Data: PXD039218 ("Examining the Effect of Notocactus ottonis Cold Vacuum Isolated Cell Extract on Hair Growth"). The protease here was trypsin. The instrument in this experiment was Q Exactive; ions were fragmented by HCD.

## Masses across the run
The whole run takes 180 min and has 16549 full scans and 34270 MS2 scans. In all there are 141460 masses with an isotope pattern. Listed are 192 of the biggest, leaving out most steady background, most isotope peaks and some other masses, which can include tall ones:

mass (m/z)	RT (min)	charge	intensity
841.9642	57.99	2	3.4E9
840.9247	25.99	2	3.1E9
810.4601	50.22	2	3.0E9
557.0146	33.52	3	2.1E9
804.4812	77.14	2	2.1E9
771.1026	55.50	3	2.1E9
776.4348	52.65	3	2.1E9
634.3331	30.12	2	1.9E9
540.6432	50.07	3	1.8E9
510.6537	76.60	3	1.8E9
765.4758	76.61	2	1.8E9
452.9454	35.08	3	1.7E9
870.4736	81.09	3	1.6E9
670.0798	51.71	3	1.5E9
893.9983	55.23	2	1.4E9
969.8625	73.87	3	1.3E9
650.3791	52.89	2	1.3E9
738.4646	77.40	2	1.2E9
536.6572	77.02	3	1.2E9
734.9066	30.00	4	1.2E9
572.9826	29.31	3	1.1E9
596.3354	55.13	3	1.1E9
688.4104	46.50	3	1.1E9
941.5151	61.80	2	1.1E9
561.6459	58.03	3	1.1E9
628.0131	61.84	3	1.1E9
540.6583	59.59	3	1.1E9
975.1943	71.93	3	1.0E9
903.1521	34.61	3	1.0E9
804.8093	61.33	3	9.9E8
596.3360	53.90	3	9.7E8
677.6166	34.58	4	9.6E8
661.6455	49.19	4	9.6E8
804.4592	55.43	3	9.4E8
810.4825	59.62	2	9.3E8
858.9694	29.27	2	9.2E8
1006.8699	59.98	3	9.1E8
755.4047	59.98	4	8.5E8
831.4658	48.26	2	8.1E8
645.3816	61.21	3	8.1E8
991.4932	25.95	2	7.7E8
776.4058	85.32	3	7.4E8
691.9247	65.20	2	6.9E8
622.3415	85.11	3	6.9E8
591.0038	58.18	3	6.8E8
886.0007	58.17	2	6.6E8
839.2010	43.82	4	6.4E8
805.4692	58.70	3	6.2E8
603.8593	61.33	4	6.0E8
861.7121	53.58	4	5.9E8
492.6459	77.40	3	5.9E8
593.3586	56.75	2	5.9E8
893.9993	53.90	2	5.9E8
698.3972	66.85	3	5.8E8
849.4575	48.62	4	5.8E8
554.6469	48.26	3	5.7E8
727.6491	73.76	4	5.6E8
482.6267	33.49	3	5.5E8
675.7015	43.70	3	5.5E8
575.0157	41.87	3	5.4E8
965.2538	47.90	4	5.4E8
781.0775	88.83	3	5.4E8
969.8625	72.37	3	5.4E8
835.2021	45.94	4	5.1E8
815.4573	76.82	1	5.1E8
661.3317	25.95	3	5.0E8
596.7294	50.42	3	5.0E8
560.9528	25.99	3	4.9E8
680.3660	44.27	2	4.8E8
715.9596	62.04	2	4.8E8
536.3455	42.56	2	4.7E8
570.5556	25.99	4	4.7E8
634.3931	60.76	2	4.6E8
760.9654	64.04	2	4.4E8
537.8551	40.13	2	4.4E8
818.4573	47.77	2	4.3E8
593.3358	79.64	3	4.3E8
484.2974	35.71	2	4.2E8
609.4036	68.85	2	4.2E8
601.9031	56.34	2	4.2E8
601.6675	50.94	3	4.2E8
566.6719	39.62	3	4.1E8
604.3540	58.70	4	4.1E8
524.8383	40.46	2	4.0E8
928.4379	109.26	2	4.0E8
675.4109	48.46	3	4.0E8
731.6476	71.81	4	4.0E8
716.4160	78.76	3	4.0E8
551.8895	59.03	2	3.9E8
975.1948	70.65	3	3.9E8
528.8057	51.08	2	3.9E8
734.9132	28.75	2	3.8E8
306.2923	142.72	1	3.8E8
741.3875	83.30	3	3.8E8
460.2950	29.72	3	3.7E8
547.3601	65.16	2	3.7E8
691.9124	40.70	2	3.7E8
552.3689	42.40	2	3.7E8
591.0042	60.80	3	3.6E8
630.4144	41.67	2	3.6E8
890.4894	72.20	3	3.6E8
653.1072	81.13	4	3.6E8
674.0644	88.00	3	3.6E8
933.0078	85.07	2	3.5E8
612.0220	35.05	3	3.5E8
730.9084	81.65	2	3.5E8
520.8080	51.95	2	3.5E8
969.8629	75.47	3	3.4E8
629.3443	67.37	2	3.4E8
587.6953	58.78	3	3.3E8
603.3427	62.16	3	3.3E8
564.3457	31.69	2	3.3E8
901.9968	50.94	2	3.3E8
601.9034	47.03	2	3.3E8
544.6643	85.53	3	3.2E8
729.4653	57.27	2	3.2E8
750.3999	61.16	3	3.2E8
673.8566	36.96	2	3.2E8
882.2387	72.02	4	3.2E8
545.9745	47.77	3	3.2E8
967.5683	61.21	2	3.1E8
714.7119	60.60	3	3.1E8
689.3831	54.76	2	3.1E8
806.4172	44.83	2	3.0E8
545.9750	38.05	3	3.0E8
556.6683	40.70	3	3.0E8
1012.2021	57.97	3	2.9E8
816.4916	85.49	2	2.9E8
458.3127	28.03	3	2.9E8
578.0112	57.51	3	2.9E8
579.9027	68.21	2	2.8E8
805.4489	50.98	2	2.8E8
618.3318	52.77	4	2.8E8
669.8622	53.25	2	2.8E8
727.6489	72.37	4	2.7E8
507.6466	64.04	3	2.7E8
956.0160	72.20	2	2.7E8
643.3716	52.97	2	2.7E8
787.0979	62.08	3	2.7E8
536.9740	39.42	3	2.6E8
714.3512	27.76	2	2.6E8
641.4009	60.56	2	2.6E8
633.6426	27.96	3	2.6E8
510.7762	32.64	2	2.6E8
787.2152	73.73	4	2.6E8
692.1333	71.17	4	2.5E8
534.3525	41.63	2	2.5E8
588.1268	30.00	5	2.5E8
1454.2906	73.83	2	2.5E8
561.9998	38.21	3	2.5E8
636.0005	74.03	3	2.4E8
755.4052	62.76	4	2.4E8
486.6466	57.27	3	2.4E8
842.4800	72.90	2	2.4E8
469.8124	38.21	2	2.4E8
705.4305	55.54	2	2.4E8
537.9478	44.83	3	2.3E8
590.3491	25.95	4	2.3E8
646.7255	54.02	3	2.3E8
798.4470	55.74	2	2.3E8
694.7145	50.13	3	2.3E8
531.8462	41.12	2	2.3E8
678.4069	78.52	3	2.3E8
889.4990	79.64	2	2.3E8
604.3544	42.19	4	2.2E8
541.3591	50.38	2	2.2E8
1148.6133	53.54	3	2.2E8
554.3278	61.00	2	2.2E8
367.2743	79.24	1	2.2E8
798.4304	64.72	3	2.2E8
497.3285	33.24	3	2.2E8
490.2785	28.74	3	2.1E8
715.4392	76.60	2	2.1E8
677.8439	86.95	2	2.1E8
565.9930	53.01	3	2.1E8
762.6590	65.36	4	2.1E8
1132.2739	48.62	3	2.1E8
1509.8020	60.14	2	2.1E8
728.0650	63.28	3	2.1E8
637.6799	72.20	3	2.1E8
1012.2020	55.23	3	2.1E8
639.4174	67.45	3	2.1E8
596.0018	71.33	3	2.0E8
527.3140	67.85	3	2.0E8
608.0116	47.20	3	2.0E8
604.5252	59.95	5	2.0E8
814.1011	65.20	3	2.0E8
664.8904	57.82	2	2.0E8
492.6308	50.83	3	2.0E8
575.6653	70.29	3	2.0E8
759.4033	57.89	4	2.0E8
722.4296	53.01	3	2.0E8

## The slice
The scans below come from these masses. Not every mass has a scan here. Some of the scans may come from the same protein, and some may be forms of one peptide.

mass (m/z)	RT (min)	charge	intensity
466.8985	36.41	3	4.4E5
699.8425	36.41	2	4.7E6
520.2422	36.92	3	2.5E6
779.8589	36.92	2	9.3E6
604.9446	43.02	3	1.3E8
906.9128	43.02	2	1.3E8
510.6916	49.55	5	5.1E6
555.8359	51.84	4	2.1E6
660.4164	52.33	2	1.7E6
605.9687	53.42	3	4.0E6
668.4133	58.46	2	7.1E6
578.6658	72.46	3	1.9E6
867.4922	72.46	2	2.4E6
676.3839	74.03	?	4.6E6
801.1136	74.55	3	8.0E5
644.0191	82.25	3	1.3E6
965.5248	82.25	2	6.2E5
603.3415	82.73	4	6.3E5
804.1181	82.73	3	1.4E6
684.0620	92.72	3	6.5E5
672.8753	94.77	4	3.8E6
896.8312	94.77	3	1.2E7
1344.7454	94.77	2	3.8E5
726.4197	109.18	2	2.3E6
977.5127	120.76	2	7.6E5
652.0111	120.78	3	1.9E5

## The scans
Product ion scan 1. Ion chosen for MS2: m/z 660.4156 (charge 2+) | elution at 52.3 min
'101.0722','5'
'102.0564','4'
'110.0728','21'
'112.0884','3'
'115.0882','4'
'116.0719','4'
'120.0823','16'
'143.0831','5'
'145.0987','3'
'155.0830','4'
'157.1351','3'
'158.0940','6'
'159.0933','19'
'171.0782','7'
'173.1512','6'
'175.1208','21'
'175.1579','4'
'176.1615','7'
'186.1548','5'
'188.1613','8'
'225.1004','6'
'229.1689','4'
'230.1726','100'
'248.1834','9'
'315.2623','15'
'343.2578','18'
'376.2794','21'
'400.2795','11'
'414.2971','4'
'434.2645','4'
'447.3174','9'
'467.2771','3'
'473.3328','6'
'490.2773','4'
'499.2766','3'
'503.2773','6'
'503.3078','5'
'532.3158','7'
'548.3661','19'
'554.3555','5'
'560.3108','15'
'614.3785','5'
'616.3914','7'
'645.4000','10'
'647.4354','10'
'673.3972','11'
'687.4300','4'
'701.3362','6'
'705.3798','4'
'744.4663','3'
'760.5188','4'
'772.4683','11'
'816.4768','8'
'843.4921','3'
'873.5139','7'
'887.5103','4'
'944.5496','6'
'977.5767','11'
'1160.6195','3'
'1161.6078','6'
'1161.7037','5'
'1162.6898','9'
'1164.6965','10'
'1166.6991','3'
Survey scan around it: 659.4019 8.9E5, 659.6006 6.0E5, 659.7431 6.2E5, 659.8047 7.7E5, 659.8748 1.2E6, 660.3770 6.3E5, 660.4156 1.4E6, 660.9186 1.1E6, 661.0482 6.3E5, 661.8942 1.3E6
Top candidate: (tmt)-IGC(cam)IVTAK(tmt), almost certain
Identified fragments:
230.1726 → whole tag
315.2623 → a1
343.2578 → b1
376.2794 → y1
400.2795 → b2
447.3174 → y2
532.3158 → a3
548.3661 → y3
560.3108 → b3
645.4000 → a4
647.4354 → y4
673.3972 → b4
744.4663 → a5
760.5188 → y5
772.4683 → b5
873.5139 → b6
944.5496 → b7
977.5767 → y7

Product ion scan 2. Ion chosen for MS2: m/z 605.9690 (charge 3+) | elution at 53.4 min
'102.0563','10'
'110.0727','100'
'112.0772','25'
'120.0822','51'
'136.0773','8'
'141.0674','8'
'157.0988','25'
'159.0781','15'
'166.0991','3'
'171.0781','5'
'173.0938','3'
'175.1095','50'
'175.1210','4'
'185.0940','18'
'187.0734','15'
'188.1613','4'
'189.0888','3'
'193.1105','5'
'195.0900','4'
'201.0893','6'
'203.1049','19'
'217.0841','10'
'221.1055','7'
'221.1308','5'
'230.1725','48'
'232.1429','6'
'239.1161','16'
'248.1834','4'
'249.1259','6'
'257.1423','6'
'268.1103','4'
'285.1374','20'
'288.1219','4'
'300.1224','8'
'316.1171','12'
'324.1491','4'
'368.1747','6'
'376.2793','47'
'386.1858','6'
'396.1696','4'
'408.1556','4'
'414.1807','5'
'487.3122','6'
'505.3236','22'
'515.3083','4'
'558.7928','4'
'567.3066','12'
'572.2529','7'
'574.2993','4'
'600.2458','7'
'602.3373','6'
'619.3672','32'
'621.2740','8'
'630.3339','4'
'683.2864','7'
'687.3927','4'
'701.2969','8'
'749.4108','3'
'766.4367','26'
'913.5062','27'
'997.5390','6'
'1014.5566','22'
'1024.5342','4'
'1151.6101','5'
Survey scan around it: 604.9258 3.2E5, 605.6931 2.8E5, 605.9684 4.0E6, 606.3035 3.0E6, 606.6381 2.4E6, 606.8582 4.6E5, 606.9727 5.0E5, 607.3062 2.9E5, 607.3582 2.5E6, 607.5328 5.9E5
Top candidate: TTDAEFHTFFNEK(tmt), almost certain
Identified fragments:
102.0563 → imm E
110.0727 → imm H
120.0822 → imm F
159.0781 → int DA-CO
173.0938 → int AE-CO
175.1095 → a2
185.0940 → b2-H2O
187.0734 → int DA
189.0888 → int TD-CO
201.0893 → int AE
203.1049 → b2
217.0841 → int TD
221.1055 → int HT-H2O
221.1308 → int TF-CO
230.1725 → whole tag
239.1161 → int HT
249.1259 → int TF
257.1423 → int FH-CO
285.1374 → int FH
288.1219 → int TDA
300.1224 → b3-H2O
316.1171 → int DAE
368.1747 → int FHT-H2O
376.2793 → y1
386.1858 → int FHT
396.1696 → int EFH-H2O
414.1807 → int EFH
487.3122 → y2-H2O
505.3236 → y2
567.3066 → y7-H2O++
602.3373 → y3-NH3
619.3672 → y3
749.4108 → y4-NH3
766.4367 → y4
913.5062 → y5
1014.5566 → y6
1151.6101 → y7

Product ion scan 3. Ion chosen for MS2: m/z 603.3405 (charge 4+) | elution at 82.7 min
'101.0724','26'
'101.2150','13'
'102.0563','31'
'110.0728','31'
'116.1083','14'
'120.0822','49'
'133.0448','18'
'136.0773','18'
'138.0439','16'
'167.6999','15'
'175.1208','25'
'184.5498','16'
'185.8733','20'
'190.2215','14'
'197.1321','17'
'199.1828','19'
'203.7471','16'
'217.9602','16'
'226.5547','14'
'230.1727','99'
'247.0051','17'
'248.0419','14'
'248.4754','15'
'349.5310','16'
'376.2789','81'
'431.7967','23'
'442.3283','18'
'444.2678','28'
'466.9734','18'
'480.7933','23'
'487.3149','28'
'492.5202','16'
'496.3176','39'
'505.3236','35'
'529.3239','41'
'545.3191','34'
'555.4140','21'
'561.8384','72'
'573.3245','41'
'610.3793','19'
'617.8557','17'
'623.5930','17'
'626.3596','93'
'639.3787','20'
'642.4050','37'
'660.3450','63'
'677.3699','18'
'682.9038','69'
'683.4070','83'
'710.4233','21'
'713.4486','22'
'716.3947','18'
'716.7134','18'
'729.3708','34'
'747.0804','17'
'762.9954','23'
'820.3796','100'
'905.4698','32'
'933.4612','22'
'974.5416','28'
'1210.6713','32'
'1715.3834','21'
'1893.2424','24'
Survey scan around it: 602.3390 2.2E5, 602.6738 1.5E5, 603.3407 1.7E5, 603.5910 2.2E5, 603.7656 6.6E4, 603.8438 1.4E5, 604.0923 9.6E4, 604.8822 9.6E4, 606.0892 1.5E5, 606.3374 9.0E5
Top candidate: (tmt)-DVTDC(cam)LLIEMEK(tmt)EK(tmt), almost certain
Identified fragments:
102.0563 → imm E
133.0448 → imm C(cam)
230.1727 → whole tag
376.2789 → y1
431.7967 → y3++
444.2678 → b2
487.3149 → y2-H2O
496.3176 → y4++
505.3236 → y2
545.3191 → b3
561.8384 → y5++
626.3596 → y6++
660.3450 → b4
682.9038 → y7++
683.4070 → y7++ isotope
820.3796 → b5
905.4698 → a6
933.4612 → b6

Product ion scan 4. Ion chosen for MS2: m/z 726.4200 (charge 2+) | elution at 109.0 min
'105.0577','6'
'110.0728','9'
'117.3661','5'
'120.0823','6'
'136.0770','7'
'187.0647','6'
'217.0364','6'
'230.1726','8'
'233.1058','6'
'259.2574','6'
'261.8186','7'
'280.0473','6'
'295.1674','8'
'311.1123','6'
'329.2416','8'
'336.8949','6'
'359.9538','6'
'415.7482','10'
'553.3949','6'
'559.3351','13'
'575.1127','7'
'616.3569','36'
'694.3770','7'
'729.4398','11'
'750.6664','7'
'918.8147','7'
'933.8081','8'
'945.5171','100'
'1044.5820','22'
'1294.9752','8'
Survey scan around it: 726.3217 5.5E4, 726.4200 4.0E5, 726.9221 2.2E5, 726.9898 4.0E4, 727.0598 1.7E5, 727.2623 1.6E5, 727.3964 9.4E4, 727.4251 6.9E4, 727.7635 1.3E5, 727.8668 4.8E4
Top candidate: (tmt)-VTEGLTDVILY, almost certain
Identified fragments:
136.0770 → imm Y
230.1726 → whole tag
295.1674 → y2
329.2416 → b1
559.3351 → b3
616.3569 → b4
729.4398 → b5
945.5171 → b7
1044.5820 → b8

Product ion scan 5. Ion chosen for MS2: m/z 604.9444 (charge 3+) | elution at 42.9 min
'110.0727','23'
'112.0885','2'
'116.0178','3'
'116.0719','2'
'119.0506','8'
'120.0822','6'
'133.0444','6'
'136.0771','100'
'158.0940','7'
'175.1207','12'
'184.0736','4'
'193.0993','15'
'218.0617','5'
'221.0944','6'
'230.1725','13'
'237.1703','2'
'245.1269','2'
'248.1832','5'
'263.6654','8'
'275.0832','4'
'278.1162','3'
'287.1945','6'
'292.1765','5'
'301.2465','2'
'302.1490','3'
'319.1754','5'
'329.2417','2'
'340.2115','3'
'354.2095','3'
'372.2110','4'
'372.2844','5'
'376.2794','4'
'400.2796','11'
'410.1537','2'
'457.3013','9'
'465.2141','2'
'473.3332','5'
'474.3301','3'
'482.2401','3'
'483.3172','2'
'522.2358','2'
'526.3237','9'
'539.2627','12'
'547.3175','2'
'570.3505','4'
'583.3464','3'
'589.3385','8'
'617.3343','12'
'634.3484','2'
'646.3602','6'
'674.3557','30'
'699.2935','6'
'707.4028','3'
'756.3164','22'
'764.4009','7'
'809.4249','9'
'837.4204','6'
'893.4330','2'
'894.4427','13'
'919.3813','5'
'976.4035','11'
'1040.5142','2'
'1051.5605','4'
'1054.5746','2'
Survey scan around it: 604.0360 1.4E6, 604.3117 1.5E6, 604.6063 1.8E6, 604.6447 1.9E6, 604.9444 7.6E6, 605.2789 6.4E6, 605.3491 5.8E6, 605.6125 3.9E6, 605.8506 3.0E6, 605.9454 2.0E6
Top candidate: (tmt)-GLGC(cam)GYGYGC(cam)GYGSR, almost certain
Identified fragments:
112.0885 → imm R-NH3
133.0444 → imm C(cam)
136.0771 → imm Y
158.0940 → y1-NH3
175.1207 → y1
193.0993 → int GY-CO
218.0617 → int GC(cam)
221.0944 → int GY
230.1725 → whole tag
245.1269 → y2-NH3
275.0832 → int GC(cam)G
278.1162 → int GYG
287.1945 → b1
302.1490 → y3-NH3
319.1754 → y3
372.2844 → a2
400.2796 → b2
457.3013 → b3
465.2141 → y4-NH3
482.2401 → y4
522.2358 → y5-NH3
539.2627 → y5
589.3385 → a4
617.3343 → b4
646.3602 → a5
674.3557 → b5
699.2935 → y6
756.3164 → y7
809.4249 → a6
837.4204 → b6
894.4427 → b7
919.3813 → y8
976.4035 → y9

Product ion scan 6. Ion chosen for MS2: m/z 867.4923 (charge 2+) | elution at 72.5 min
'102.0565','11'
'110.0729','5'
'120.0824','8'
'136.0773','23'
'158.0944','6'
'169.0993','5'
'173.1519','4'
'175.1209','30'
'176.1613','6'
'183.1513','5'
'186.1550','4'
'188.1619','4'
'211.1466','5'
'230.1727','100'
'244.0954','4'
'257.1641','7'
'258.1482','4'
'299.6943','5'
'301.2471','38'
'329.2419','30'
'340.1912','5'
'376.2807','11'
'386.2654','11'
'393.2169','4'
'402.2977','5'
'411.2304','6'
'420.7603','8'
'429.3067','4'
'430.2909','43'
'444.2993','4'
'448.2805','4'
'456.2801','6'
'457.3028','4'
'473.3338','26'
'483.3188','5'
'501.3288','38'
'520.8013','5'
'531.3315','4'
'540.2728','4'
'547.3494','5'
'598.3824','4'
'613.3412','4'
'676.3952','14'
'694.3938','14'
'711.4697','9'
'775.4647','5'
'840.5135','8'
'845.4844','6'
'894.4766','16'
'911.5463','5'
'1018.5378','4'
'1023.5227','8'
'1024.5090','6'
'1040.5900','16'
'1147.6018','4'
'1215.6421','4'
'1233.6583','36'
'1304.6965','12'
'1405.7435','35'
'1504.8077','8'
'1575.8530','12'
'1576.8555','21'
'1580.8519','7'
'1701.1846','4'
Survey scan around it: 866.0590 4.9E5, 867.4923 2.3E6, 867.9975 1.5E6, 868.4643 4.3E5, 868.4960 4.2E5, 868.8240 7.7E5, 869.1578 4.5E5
Top candidate: (tmt)-VTAPLEAEYSGLVR, almost certain
Identified fragments:
102.0565 → imm E
136.0773 → imm Y
158.0944 → y1-NH3
169.0993 → int AP
175.1209 → y1
183.1513 → int PL-CO
211.1466 → int PL
230.1727 → whole tag
257.1641 → y2-NH3
258.1482 → int SGL
301.2471 → a1
329.2419 → b1
340.1912 → int PLE
402.2977 → a2
411.2304 → int APLE
430.2909 → b2
444.2993 → y4
473.3338 → a3
483.3188 → b3-H2O
501.3288 → b3
531.3315 → y5
540.2728 → int PLEAE
598.3824 → b4
694.3938 → y6
711.4697 → b5
840.5135 → b6
894.4766 → y8
911.5463 → b7
1023.5227 → y9
1040.5900 → b8
1215.6421 → y11-H2O
1233.6583 → y11
1304.6965 → y12
1405.7435 → y13

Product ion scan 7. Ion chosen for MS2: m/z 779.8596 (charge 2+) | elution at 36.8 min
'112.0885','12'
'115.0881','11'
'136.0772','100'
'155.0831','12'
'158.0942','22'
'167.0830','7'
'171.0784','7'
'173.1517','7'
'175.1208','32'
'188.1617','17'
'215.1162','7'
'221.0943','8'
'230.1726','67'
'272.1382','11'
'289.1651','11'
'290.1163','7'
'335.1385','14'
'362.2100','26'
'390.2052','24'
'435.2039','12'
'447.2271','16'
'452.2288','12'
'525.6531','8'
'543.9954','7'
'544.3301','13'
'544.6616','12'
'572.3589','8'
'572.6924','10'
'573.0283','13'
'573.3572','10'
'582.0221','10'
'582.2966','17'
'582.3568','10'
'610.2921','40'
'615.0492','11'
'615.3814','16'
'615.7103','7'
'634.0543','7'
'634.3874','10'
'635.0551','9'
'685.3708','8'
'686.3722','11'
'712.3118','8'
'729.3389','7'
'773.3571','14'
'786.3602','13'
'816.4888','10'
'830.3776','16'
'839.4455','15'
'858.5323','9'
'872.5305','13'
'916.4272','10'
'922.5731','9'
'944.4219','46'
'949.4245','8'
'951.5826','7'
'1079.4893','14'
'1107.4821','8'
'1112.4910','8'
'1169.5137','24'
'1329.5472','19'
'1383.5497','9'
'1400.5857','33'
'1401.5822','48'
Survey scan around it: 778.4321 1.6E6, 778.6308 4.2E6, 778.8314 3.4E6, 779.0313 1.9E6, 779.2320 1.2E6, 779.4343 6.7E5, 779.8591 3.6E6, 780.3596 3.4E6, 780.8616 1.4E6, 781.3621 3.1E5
Top candidate: (tmt)-C(cam)GYYGNYYGGR, almost certain
Identified fragments:
112.0885 → imm R-NH3
136.0772 → imm Y
158.0942 → y1-NH3
175.1208 → y1
215.1162 → y2-NH3
221.0943 → int GY
230.1726 → whole tag
272.1382 → y3-NH3
289.1651 → y3
335.1385 → int YGN
362.2100 → a1
390.2052 → b1
435.2039 → y4-NH3
447.2271 → b2
452.2288 → y4
582.2966 → a3
610.2921 → b3
712.3118 → y6-NH3
729.3389 → y6
773.3571 → b4
786.3602 → y7
830.3776 → b5
916.4272 → a6
944.4219 → b6
949.4245 → y8
1079.4893 → a7
1107.4821 → b7
1112.4910 → y9
1169.5137 → y10

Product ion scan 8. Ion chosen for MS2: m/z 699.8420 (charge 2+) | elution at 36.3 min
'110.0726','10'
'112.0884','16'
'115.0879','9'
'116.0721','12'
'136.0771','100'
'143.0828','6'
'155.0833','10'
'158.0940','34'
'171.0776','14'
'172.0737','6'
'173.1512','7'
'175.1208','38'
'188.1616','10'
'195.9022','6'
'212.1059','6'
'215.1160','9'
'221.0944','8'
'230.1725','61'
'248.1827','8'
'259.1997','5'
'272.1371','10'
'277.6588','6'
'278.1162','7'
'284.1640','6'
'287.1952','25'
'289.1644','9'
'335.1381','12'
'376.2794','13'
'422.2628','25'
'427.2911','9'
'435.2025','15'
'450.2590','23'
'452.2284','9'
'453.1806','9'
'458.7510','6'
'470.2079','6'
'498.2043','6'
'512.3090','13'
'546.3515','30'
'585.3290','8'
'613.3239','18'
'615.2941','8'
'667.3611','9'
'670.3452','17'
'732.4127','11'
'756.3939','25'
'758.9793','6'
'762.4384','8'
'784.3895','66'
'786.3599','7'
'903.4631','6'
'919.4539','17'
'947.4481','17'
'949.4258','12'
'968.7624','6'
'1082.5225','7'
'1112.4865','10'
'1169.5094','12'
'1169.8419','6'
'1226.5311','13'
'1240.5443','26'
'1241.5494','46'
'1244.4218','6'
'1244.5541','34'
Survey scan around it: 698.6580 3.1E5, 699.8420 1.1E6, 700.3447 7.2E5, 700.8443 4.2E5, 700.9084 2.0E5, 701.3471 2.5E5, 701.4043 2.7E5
Compared with scan 7, this peptide measures about 160.04 Da lighter. Recurring here: that scan's y1, y3, y4, y7, y8 and y9. Shifted by that mass: scan 7's b2 to 287.1952 (b1 here), b3 to 450.2590 (b2 here), b4 to 613.3239 (b3 here), b5 to 670.3452 (b4 here), b6 to 784.3895 (b5 here).
Top candidate: (tmt)-GYYGNYYGGR, almost certain
Identified fragments:
112.0884 → imm R-NH3
136.0771 → imm Y
158.0940 → y1-NH3
172.0737 → int GN
175.1208 → y1
215.1160 → y2-NH3
221.0944 → int YG
230.1725 → whole tag
259.1997 → a1
272.1371 → y3-NH3
278.1162 → int NY
287.1952 → b1
289.1644 → y3
335.1381 → int YGN
422.2628 → a2
435.2025 → y4-NH3
450.2590 → b2
452.2284 → y4
498.2043 → int YYGN
585.3290 → a3
613.3239 → b3
615.2941 → y5
670.3452 → b4
756.3939 → a5
784.3895 → b5
786.3599 → y7
919.4539 → a6
947.4481 → b6
949.4258 → y8
1112.4865 → y9

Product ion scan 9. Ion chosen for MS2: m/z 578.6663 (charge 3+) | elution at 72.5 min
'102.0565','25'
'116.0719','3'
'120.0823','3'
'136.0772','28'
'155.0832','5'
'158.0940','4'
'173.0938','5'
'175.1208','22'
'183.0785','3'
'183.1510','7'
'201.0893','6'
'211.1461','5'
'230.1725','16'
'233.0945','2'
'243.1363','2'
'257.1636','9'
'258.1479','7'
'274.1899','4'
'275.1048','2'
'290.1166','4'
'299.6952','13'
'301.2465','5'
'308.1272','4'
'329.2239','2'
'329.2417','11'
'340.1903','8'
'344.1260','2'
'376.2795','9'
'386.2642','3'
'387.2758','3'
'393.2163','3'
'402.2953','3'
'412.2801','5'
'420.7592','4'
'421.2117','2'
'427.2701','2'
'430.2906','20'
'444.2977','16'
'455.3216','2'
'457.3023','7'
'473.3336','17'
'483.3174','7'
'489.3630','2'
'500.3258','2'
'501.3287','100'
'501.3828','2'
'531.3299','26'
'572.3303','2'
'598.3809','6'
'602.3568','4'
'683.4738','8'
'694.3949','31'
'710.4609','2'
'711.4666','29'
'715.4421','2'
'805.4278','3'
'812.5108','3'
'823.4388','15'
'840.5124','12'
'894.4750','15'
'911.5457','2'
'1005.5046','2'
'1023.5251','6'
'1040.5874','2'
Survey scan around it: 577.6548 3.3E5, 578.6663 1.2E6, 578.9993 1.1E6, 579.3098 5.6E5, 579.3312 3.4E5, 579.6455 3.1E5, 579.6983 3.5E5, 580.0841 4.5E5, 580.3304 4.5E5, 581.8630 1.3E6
Same neutral mass as scan 6, at another charge and at about the same time. Shared peaks include scan 6's b7, b8, y1, y4, y5, y6, y8 and y9.
Top candidate: (tmt)-VTAPLEAEYSGLVR, almost certain
Identified fragments:
102.0565 → imm E
136.0772 → imm Y
155.0832 → int TA-H2O
158.0940 → y1-NH3
173.0938 → int TA
175.1208 → y1
183.0785 → int EA-H2O
183.1510 → int PL-CO
201.0893 → int EA
211.1461 → int PL
230.1725 → whole tag
243.1363 → int LE
257.1636 → y2-NH3
258.1479 → int SGL
274.1899 → y2
290.1166 → int YSG-H2O
301.2465 → a1
308.1272 → int YSG
329.2417 → b1
340.1903 → int PLE
387.2758 → y3
402.2953 → a2
412.2801 → b2-H2O
421.2117 → int YSGL
427.2701 → y4-NH3
430.2906 → b2
444.2977 → y4
473.3336 → a3
483.3174 → b3-H2O
501.3287 → b3
531.3299 → y5
598.3809 → b4
683.4738 → a5
694.3949 → y6
711.4666 → b5
805.4278 → y7-H2O
812.5108 → a6
823.4388 → y7
840.5124 → b6
894.4750 → y8
911.5457 → b7
1005.5046 → y9-H2O
1023.5251 → y9
1040.5874 → b8

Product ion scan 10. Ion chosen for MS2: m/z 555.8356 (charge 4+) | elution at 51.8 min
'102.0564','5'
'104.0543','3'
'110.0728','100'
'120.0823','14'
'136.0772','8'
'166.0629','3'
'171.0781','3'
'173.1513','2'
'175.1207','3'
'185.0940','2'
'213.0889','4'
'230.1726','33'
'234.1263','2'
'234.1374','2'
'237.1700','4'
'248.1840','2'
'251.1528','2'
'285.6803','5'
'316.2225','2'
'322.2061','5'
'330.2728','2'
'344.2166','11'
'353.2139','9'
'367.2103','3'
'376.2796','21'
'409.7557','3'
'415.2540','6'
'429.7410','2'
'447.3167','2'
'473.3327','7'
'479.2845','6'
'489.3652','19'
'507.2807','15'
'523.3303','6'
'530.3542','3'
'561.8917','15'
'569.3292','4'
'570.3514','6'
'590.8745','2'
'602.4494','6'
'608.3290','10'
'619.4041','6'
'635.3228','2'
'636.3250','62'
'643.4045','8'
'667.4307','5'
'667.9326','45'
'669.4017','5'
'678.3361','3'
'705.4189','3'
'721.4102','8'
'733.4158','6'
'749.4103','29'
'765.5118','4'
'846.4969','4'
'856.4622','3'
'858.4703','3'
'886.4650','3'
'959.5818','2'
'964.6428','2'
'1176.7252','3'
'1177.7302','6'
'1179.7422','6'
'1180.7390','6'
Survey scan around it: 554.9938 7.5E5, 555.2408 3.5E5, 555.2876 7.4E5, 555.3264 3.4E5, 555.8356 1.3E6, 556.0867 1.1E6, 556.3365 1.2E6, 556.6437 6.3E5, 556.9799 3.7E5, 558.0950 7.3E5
Top candidate: (tmt)-NYELHPDK(tmt)YILK(tmt), almost certain
Identified fragments:
102.0564 → imm E
110.0728 → imm H
136.0772 → imm Y
185.0940 → int PD-CO
213.0889 → int PD
230.1726 → whole tag
251.1528 → int LH
316.2225 → a1
344.2166 → b1
376.2796 → y1
479.2845 → a2
489.3652 → y2
507.2807 → b2
561.8917 → y5++
570.3514 → int PDK(tmt)
602.4494 → y3
608.3290 → a3
619.4041 → y6++
636.3250 → b3
667.9326 → y7++
721.4102 → a4
733.4158 → int PDK(tmt)Y
749.4103 → b4
765.5118 → y4
846.4969 → int PDK(tmt)YI
858.4703 → a5
886.4650 → b5
959.5818 → int PDK(tmt)YIL

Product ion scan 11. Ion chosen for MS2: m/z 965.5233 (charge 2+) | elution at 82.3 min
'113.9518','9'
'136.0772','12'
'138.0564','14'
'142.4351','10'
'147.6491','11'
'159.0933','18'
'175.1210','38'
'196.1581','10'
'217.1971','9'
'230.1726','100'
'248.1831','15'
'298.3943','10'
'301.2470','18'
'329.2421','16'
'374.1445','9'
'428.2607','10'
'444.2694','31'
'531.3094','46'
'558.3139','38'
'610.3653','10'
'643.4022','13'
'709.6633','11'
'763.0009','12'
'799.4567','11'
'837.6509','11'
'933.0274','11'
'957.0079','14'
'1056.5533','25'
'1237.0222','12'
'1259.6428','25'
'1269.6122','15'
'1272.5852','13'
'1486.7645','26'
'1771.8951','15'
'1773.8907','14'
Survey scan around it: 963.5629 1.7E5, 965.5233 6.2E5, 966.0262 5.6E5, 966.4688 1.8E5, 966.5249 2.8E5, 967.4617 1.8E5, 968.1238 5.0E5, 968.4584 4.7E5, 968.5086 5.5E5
Top candidate: (tmt)-VDNIQAGELTEGIWR, almost certain
Identified fragments:
159.0933 → imm W
175.1210 → y1
230.1726 → whole tag
301.2470 → a1
329.2421 → b1
444.2694 → b2
531.3094 → y4
558.3139 → b3
799.4567 → b5
957.0079 → p-NH3++
1056.5533 → b8
1259.6428 → y11
1486.7645 → y13

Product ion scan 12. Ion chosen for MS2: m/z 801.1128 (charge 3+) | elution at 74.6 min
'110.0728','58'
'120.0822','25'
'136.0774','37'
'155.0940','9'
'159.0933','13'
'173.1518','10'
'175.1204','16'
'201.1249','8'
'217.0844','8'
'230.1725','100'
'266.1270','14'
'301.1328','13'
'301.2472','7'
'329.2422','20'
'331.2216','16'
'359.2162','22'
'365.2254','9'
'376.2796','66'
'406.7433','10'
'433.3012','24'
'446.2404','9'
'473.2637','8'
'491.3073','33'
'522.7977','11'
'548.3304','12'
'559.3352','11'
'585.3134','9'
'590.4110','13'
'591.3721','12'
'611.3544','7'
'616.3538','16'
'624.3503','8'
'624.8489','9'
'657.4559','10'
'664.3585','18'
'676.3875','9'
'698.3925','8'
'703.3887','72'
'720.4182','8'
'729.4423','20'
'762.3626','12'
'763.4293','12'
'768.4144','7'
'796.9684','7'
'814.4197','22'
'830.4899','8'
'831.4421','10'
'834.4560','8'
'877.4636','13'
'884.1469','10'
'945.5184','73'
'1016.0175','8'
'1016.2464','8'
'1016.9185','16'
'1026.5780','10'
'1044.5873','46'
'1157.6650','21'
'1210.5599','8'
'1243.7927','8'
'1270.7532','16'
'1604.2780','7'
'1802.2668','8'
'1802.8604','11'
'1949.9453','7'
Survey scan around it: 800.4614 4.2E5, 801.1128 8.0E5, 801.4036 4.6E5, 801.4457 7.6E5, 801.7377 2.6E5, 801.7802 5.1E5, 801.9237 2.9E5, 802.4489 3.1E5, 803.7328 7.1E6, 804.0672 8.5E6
Against scan 4, this peptide measures about 949.49 Da heavier. The peaks in common include that scan's b1, b3, b4, b5, b7 and b8.
Top candidate: (tmt)-VTEGLTDVILYHQPDDK(tmt), almost certain
Identified fragments:
110.0728 → imm H
136.0774 → imm Y
217.0844 → int TD
230.1725 → whole tag
266.1270 → int HQ
301.1328 → int YH
301.2472 → a1
329.2422 → b1
376.2796 → y1
491.3073 → y2
559.3352 → b3
616.3538 → b4
703.3887 → y4
729.4423 → b5
814.4197 → y5-NH3
830.4899 → b6
831.4421 → y5
945.5184 → b7
1026.5780 → b8-H2O
1044.5873 → b8
1157.6650 → b9
1270.7532 → b10

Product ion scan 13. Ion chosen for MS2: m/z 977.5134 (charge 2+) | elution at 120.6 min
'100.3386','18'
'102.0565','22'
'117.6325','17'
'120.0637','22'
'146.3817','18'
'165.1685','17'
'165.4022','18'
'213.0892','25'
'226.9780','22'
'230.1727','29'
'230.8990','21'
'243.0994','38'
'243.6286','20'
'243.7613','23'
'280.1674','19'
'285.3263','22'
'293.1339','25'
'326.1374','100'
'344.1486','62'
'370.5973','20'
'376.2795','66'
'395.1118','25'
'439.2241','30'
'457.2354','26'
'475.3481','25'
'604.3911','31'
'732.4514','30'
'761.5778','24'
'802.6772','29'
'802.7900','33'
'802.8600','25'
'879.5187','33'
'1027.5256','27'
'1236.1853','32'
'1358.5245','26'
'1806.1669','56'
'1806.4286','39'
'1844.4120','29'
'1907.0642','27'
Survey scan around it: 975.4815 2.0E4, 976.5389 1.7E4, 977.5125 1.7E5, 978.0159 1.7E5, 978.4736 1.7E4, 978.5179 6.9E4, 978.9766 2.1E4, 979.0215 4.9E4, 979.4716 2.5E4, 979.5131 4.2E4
Top candidate: (ac)-AETLEFNDIFQEVK(tmt), almost certain
Identified fragments:
102.0565 → imm E
230.1727 → whole tag
243.0994 → b2
326.1374 → b3-H2O
344.1486 → b3
376.2795 → y1
439.2241 → b4-H2O
457.2354 → b4
475.3481 → y2
604.3911 → y3
732.4514 → y4
879.5187 → y5

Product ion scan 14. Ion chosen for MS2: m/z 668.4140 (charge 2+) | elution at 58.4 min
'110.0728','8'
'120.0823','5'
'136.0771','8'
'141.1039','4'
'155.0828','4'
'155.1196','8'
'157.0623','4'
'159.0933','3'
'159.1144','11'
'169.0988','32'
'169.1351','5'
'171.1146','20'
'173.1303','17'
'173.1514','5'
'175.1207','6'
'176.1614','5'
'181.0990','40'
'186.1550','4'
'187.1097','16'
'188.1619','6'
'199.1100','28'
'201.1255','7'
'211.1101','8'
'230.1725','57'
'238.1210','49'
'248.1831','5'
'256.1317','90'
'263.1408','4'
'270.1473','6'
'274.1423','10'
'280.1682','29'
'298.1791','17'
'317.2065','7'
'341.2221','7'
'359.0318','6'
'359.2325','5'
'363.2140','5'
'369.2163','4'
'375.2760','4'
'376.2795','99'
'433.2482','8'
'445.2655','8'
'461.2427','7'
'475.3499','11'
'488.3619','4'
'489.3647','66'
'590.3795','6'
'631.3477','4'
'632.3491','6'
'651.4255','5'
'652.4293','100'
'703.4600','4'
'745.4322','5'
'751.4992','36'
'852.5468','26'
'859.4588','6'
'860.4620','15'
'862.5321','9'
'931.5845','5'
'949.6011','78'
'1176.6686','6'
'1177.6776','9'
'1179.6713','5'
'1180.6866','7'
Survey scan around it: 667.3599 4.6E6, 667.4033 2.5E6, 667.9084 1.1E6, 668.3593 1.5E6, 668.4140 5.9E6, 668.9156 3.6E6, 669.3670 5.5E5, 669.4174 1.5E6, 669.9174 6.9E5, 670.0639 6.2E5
Top candidate: VSSLPTVYLK(tmt), almost certain
Identified fragments:
136.0771 → imm Y
159.1144 → a2
169.0988 → b2-H2O
171.1146 → int PT-CO
173.1303 → int SL-CO
181.0990 → int PT-H2O
187.1097 → b2
199.1100 → int PT
201.1255 → int SL
230.1725 → whole tag
256.1317 → b3-H2O
263.1408 → int VY
274.1423 → b3
280.1682 → int SLP-H2O
298.1791 → int SLP
369.2163 → b4-H2O
376.2795 → y1
461.2427 → int PTVY
489.3647 → y2
652.4293 → y3
751.4992 → y4
852.5468 → y5
931.5845 → y6-H2O
949.6011 → y6

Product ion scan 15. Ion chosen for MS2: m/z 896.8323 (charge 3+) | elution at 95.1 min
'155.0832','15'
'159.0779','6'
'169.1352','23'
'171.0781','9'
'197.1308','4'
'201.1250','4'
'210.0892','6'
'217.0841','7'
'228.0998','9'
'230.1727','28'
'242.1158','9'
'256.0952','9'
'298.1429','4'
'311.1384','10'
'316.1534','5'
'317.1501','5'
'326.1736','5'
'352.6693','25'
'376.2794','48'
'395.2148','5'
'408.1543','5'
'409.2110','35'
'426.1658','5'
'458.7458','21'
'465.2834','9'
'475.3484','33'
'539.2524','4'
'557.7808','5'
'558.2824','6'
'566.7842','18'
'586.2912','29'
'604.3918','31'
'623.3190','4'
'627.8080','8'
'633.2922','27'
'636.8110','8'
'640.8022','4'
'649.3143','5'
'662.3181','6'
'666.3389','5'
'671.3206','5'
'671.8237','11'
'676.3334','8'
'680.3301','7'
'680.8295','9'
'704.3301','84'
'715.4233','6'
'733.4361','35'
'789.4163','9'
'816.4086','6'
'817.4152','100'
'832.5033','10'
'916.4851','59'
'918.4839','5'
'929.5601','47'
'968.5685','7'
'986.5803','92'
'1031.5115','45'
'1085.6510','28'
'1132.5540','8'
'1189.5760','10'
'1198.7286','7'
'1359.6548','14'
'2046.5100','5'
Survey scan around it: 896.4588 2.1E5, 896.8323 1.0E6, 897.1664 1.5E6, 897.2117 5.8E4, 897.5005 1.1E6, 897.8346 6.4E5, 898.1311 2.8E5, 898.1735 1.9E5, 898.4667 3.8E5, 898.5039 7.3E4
Top candidate: (tmt)-GGC(cam)EAIVDTGTSLLVGPVEEVK(tmt), almost certain
Identified fragments:
155.0832 → int GP
159.0779 → int TG
169.1352 → int PV-CO
197.1308 → int PV
201.1250 → int SL
217.0841 → int DT
230.1727 → whole tag
298.1429 → int VDT-H2O
316.1534 → int VDT
326.1736 → int PVE
376.2794 → y1
465.2834 → y6++
475.3484 → y2
604.3918 → y3
633.2922 → b4
676.3334 → a5
704.3301 → b5
715.4233 → y4-H2O
733.4361 → y4
789.4163 → a6
817.4152 → b6
832.5033 → y5
916.4851 → b7
929.5601 → y6
968.5685 → y7-H2O
986.5803 → y7
1031.5115 → b8
1085.6510 → y8
1132.5540 → b9
1189.5760 → b10
1198.7286 → y9
1359.6548 → b12-H2O

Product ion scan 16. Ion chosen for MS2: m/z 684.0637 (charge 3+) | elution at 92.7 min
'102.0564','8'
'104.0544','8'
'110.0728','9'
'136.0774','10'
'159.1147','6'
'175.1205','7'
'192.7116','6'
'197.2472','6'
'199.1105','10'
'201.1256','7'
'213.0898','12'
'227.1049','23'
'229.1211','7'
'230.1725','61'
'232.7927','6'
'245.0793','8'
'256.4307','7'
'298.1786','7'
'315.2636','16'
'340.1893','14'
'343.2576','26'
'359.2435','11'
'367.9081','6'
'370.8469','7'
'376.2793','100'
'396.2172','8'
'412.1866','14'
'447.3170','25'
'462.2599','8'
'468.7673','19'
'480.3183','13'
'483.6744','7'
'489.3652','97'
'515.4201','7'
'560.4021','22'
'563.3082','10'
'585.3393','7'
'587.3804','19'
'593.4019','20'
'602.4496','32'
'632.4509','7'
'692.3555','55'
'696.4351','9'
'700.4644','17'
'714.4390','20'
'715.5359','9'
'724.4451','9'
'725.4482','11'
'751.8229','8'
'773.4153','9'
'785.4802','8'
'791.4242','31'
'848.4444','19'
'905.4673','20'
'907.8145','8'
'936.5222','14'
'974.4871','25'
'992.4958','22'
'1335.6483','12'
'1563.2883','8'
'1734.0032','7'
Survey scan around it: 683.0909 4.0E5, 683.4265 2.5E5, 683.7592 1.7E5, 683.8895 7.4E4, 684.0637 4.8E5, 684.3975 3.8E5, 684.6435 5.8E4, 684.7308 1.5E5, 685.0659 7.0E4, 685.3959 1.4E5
Top candidate: (tmt)-TMTEVGGSVEDLILK(tmt), almost certain
Identified fragments:
102.0564 → imm E
104.0544 → imm M
201.1256 → int EV-CO
229.1211 → int EV
230.1725 → whole tag
245.0793 → int ED
376.2793 → y1
462.2599 → b2
489.3652 → y2
563.3082 → b3
602.4496 → y3
692.3555 → b4
715.5359 → y4
773.4153 → b5-H2O
791.4242 → b5
848.4444 → b6
905.4673 → b7
974.4871 → b8-H2O
992.4958 → b8
1335.6483 → b11
Probably mixed in: (tmt)-IHIMPDIPEIVLAK(tmt), 3+, precursor 683.09. Ions: y2 447.3170, b2 480.3183, y3 560.4021, b3 593.4019, b4 724.4451, b6 936.5222

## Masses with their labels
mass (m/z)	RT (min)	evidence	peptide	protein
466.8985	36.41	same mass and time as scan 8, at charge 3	(tmt)-GYYGNYYGGR	Krtap6-5 (or a close relative)
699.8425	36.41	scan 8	(tmt)-GYYGNYYGGR	Krtap6-5 (or a close relative)
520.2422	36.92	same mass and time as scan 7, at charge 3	(tmt)-C(cam)GYYGNYYGGR	Krtap6-5 (or a close relative)
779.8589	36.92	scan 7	(tmt)-C(cam)GYYGNYYGGR	Krtap6-5 (or a close relative)
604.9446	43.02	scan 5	(tmt)-GLGC(cam)GYGYGC(cam)GYGSR	Krtap6-5 (or a close relative)
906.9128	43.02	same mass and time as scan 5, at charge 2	(tmt)-GLGC(cam)GYGYGC(cam)GYGSR	Krtap6-5 (or a close relative)
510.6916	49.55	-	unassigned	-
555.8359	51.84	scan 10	(tmt)-NYELHPDK(tmt)YILK(tmt)	Ctsd
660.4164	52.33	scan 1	(tmt)-IGC(cam)IVTAK(tmt)	Aimp1
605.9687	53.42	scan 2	TTDAEFHTFFNEK(tmt)	F2
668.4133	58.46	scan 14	VSSLPTVYLK(tmt)	Ctsd
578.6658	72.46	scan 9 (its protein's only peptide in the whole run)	(tmt)-VTAPLEAEYSGLVR	Itga5 (rests on one peptide)
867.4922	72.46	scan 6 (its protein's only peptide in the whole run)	(tmt)-VTAPLEAEYSGLVR	Itga5 (rests on one peptide)
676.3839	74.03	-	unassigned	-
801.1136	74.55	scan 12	(tmt)-VTEGLTDVILYHQPDDK(tmt)	Syncrip
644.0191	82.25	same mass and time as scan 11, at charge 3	(tmt)-VDNIQAGELTEGIWR	Ssrp1
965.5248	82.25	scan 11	(tmt)-VDNIQAGELTEGIWR	Ssrp1
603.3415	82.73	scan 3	(tmt)-DVTDC(cam)LLIEMEK(tmt)EK(tmt)	Cyp2e1
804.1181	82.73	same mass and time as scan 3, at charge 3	(tmt)-DVTDC(cam)LLIEMEK(tmt)EK(tmt)	Cyp2e1
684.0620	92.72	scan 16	(tmt)-TMTEVGGSVEDLILK(tmt)	Ctsd
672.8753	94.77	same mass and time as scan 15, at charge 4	(tmt)-GGC(cam)EAIVDTGTSLLVGPVEEVK(tmt)	Ctsd
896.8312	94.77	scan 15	(tmt)-GGC(cam)EAIVDTGTSLLVGPVEEVK(tmt)	Ctsd
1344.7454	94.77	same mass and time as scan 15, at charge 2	(tmt)-GGC(cam)EAIVDTGTSLLVGPVEEVK(tmt)	Ctsd
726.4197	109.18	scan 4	(tmt)-VTEGLTDVILY	Syncrip
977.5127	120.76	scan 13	(ac)-AETLEFNDIFQEVK(tmt)	Ssrp1
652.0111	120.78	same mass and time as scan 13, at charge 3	(ac)-AETLEFNDIFQEVK(tmt)	Ssrp1

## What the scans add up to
- Scans 4 and 12: 2 peptides of Heterogeneous nuclear ribonucleoprotein Q (Syncrip, Q7TMK9, Mus musculus). These scans cover residues 266-282 of its 623 residues.
- Scans 5, 7 and 8: 3 peptides of Keratin-associated protein 6-5 (Krtap6-5, Q925H3, Mus musculus). These scans cover residues 2-12 and 43-57 of its 78 residues.
- Scans 10, 14, 15 and 16: 4 peptides of Cathepsin D (Ctsd, P18242, Mus musculus). These scans cover residues 35-49, 286-307, 330-339 and 344-355 of its 410 residues.
- Scans 11 and 13: 2 peptides of FACT complex subunit SSRP1 (Ssrp1, Q08943, Mus musculus). These scans cover residues 2-15 and 40-54 of its 708 residues.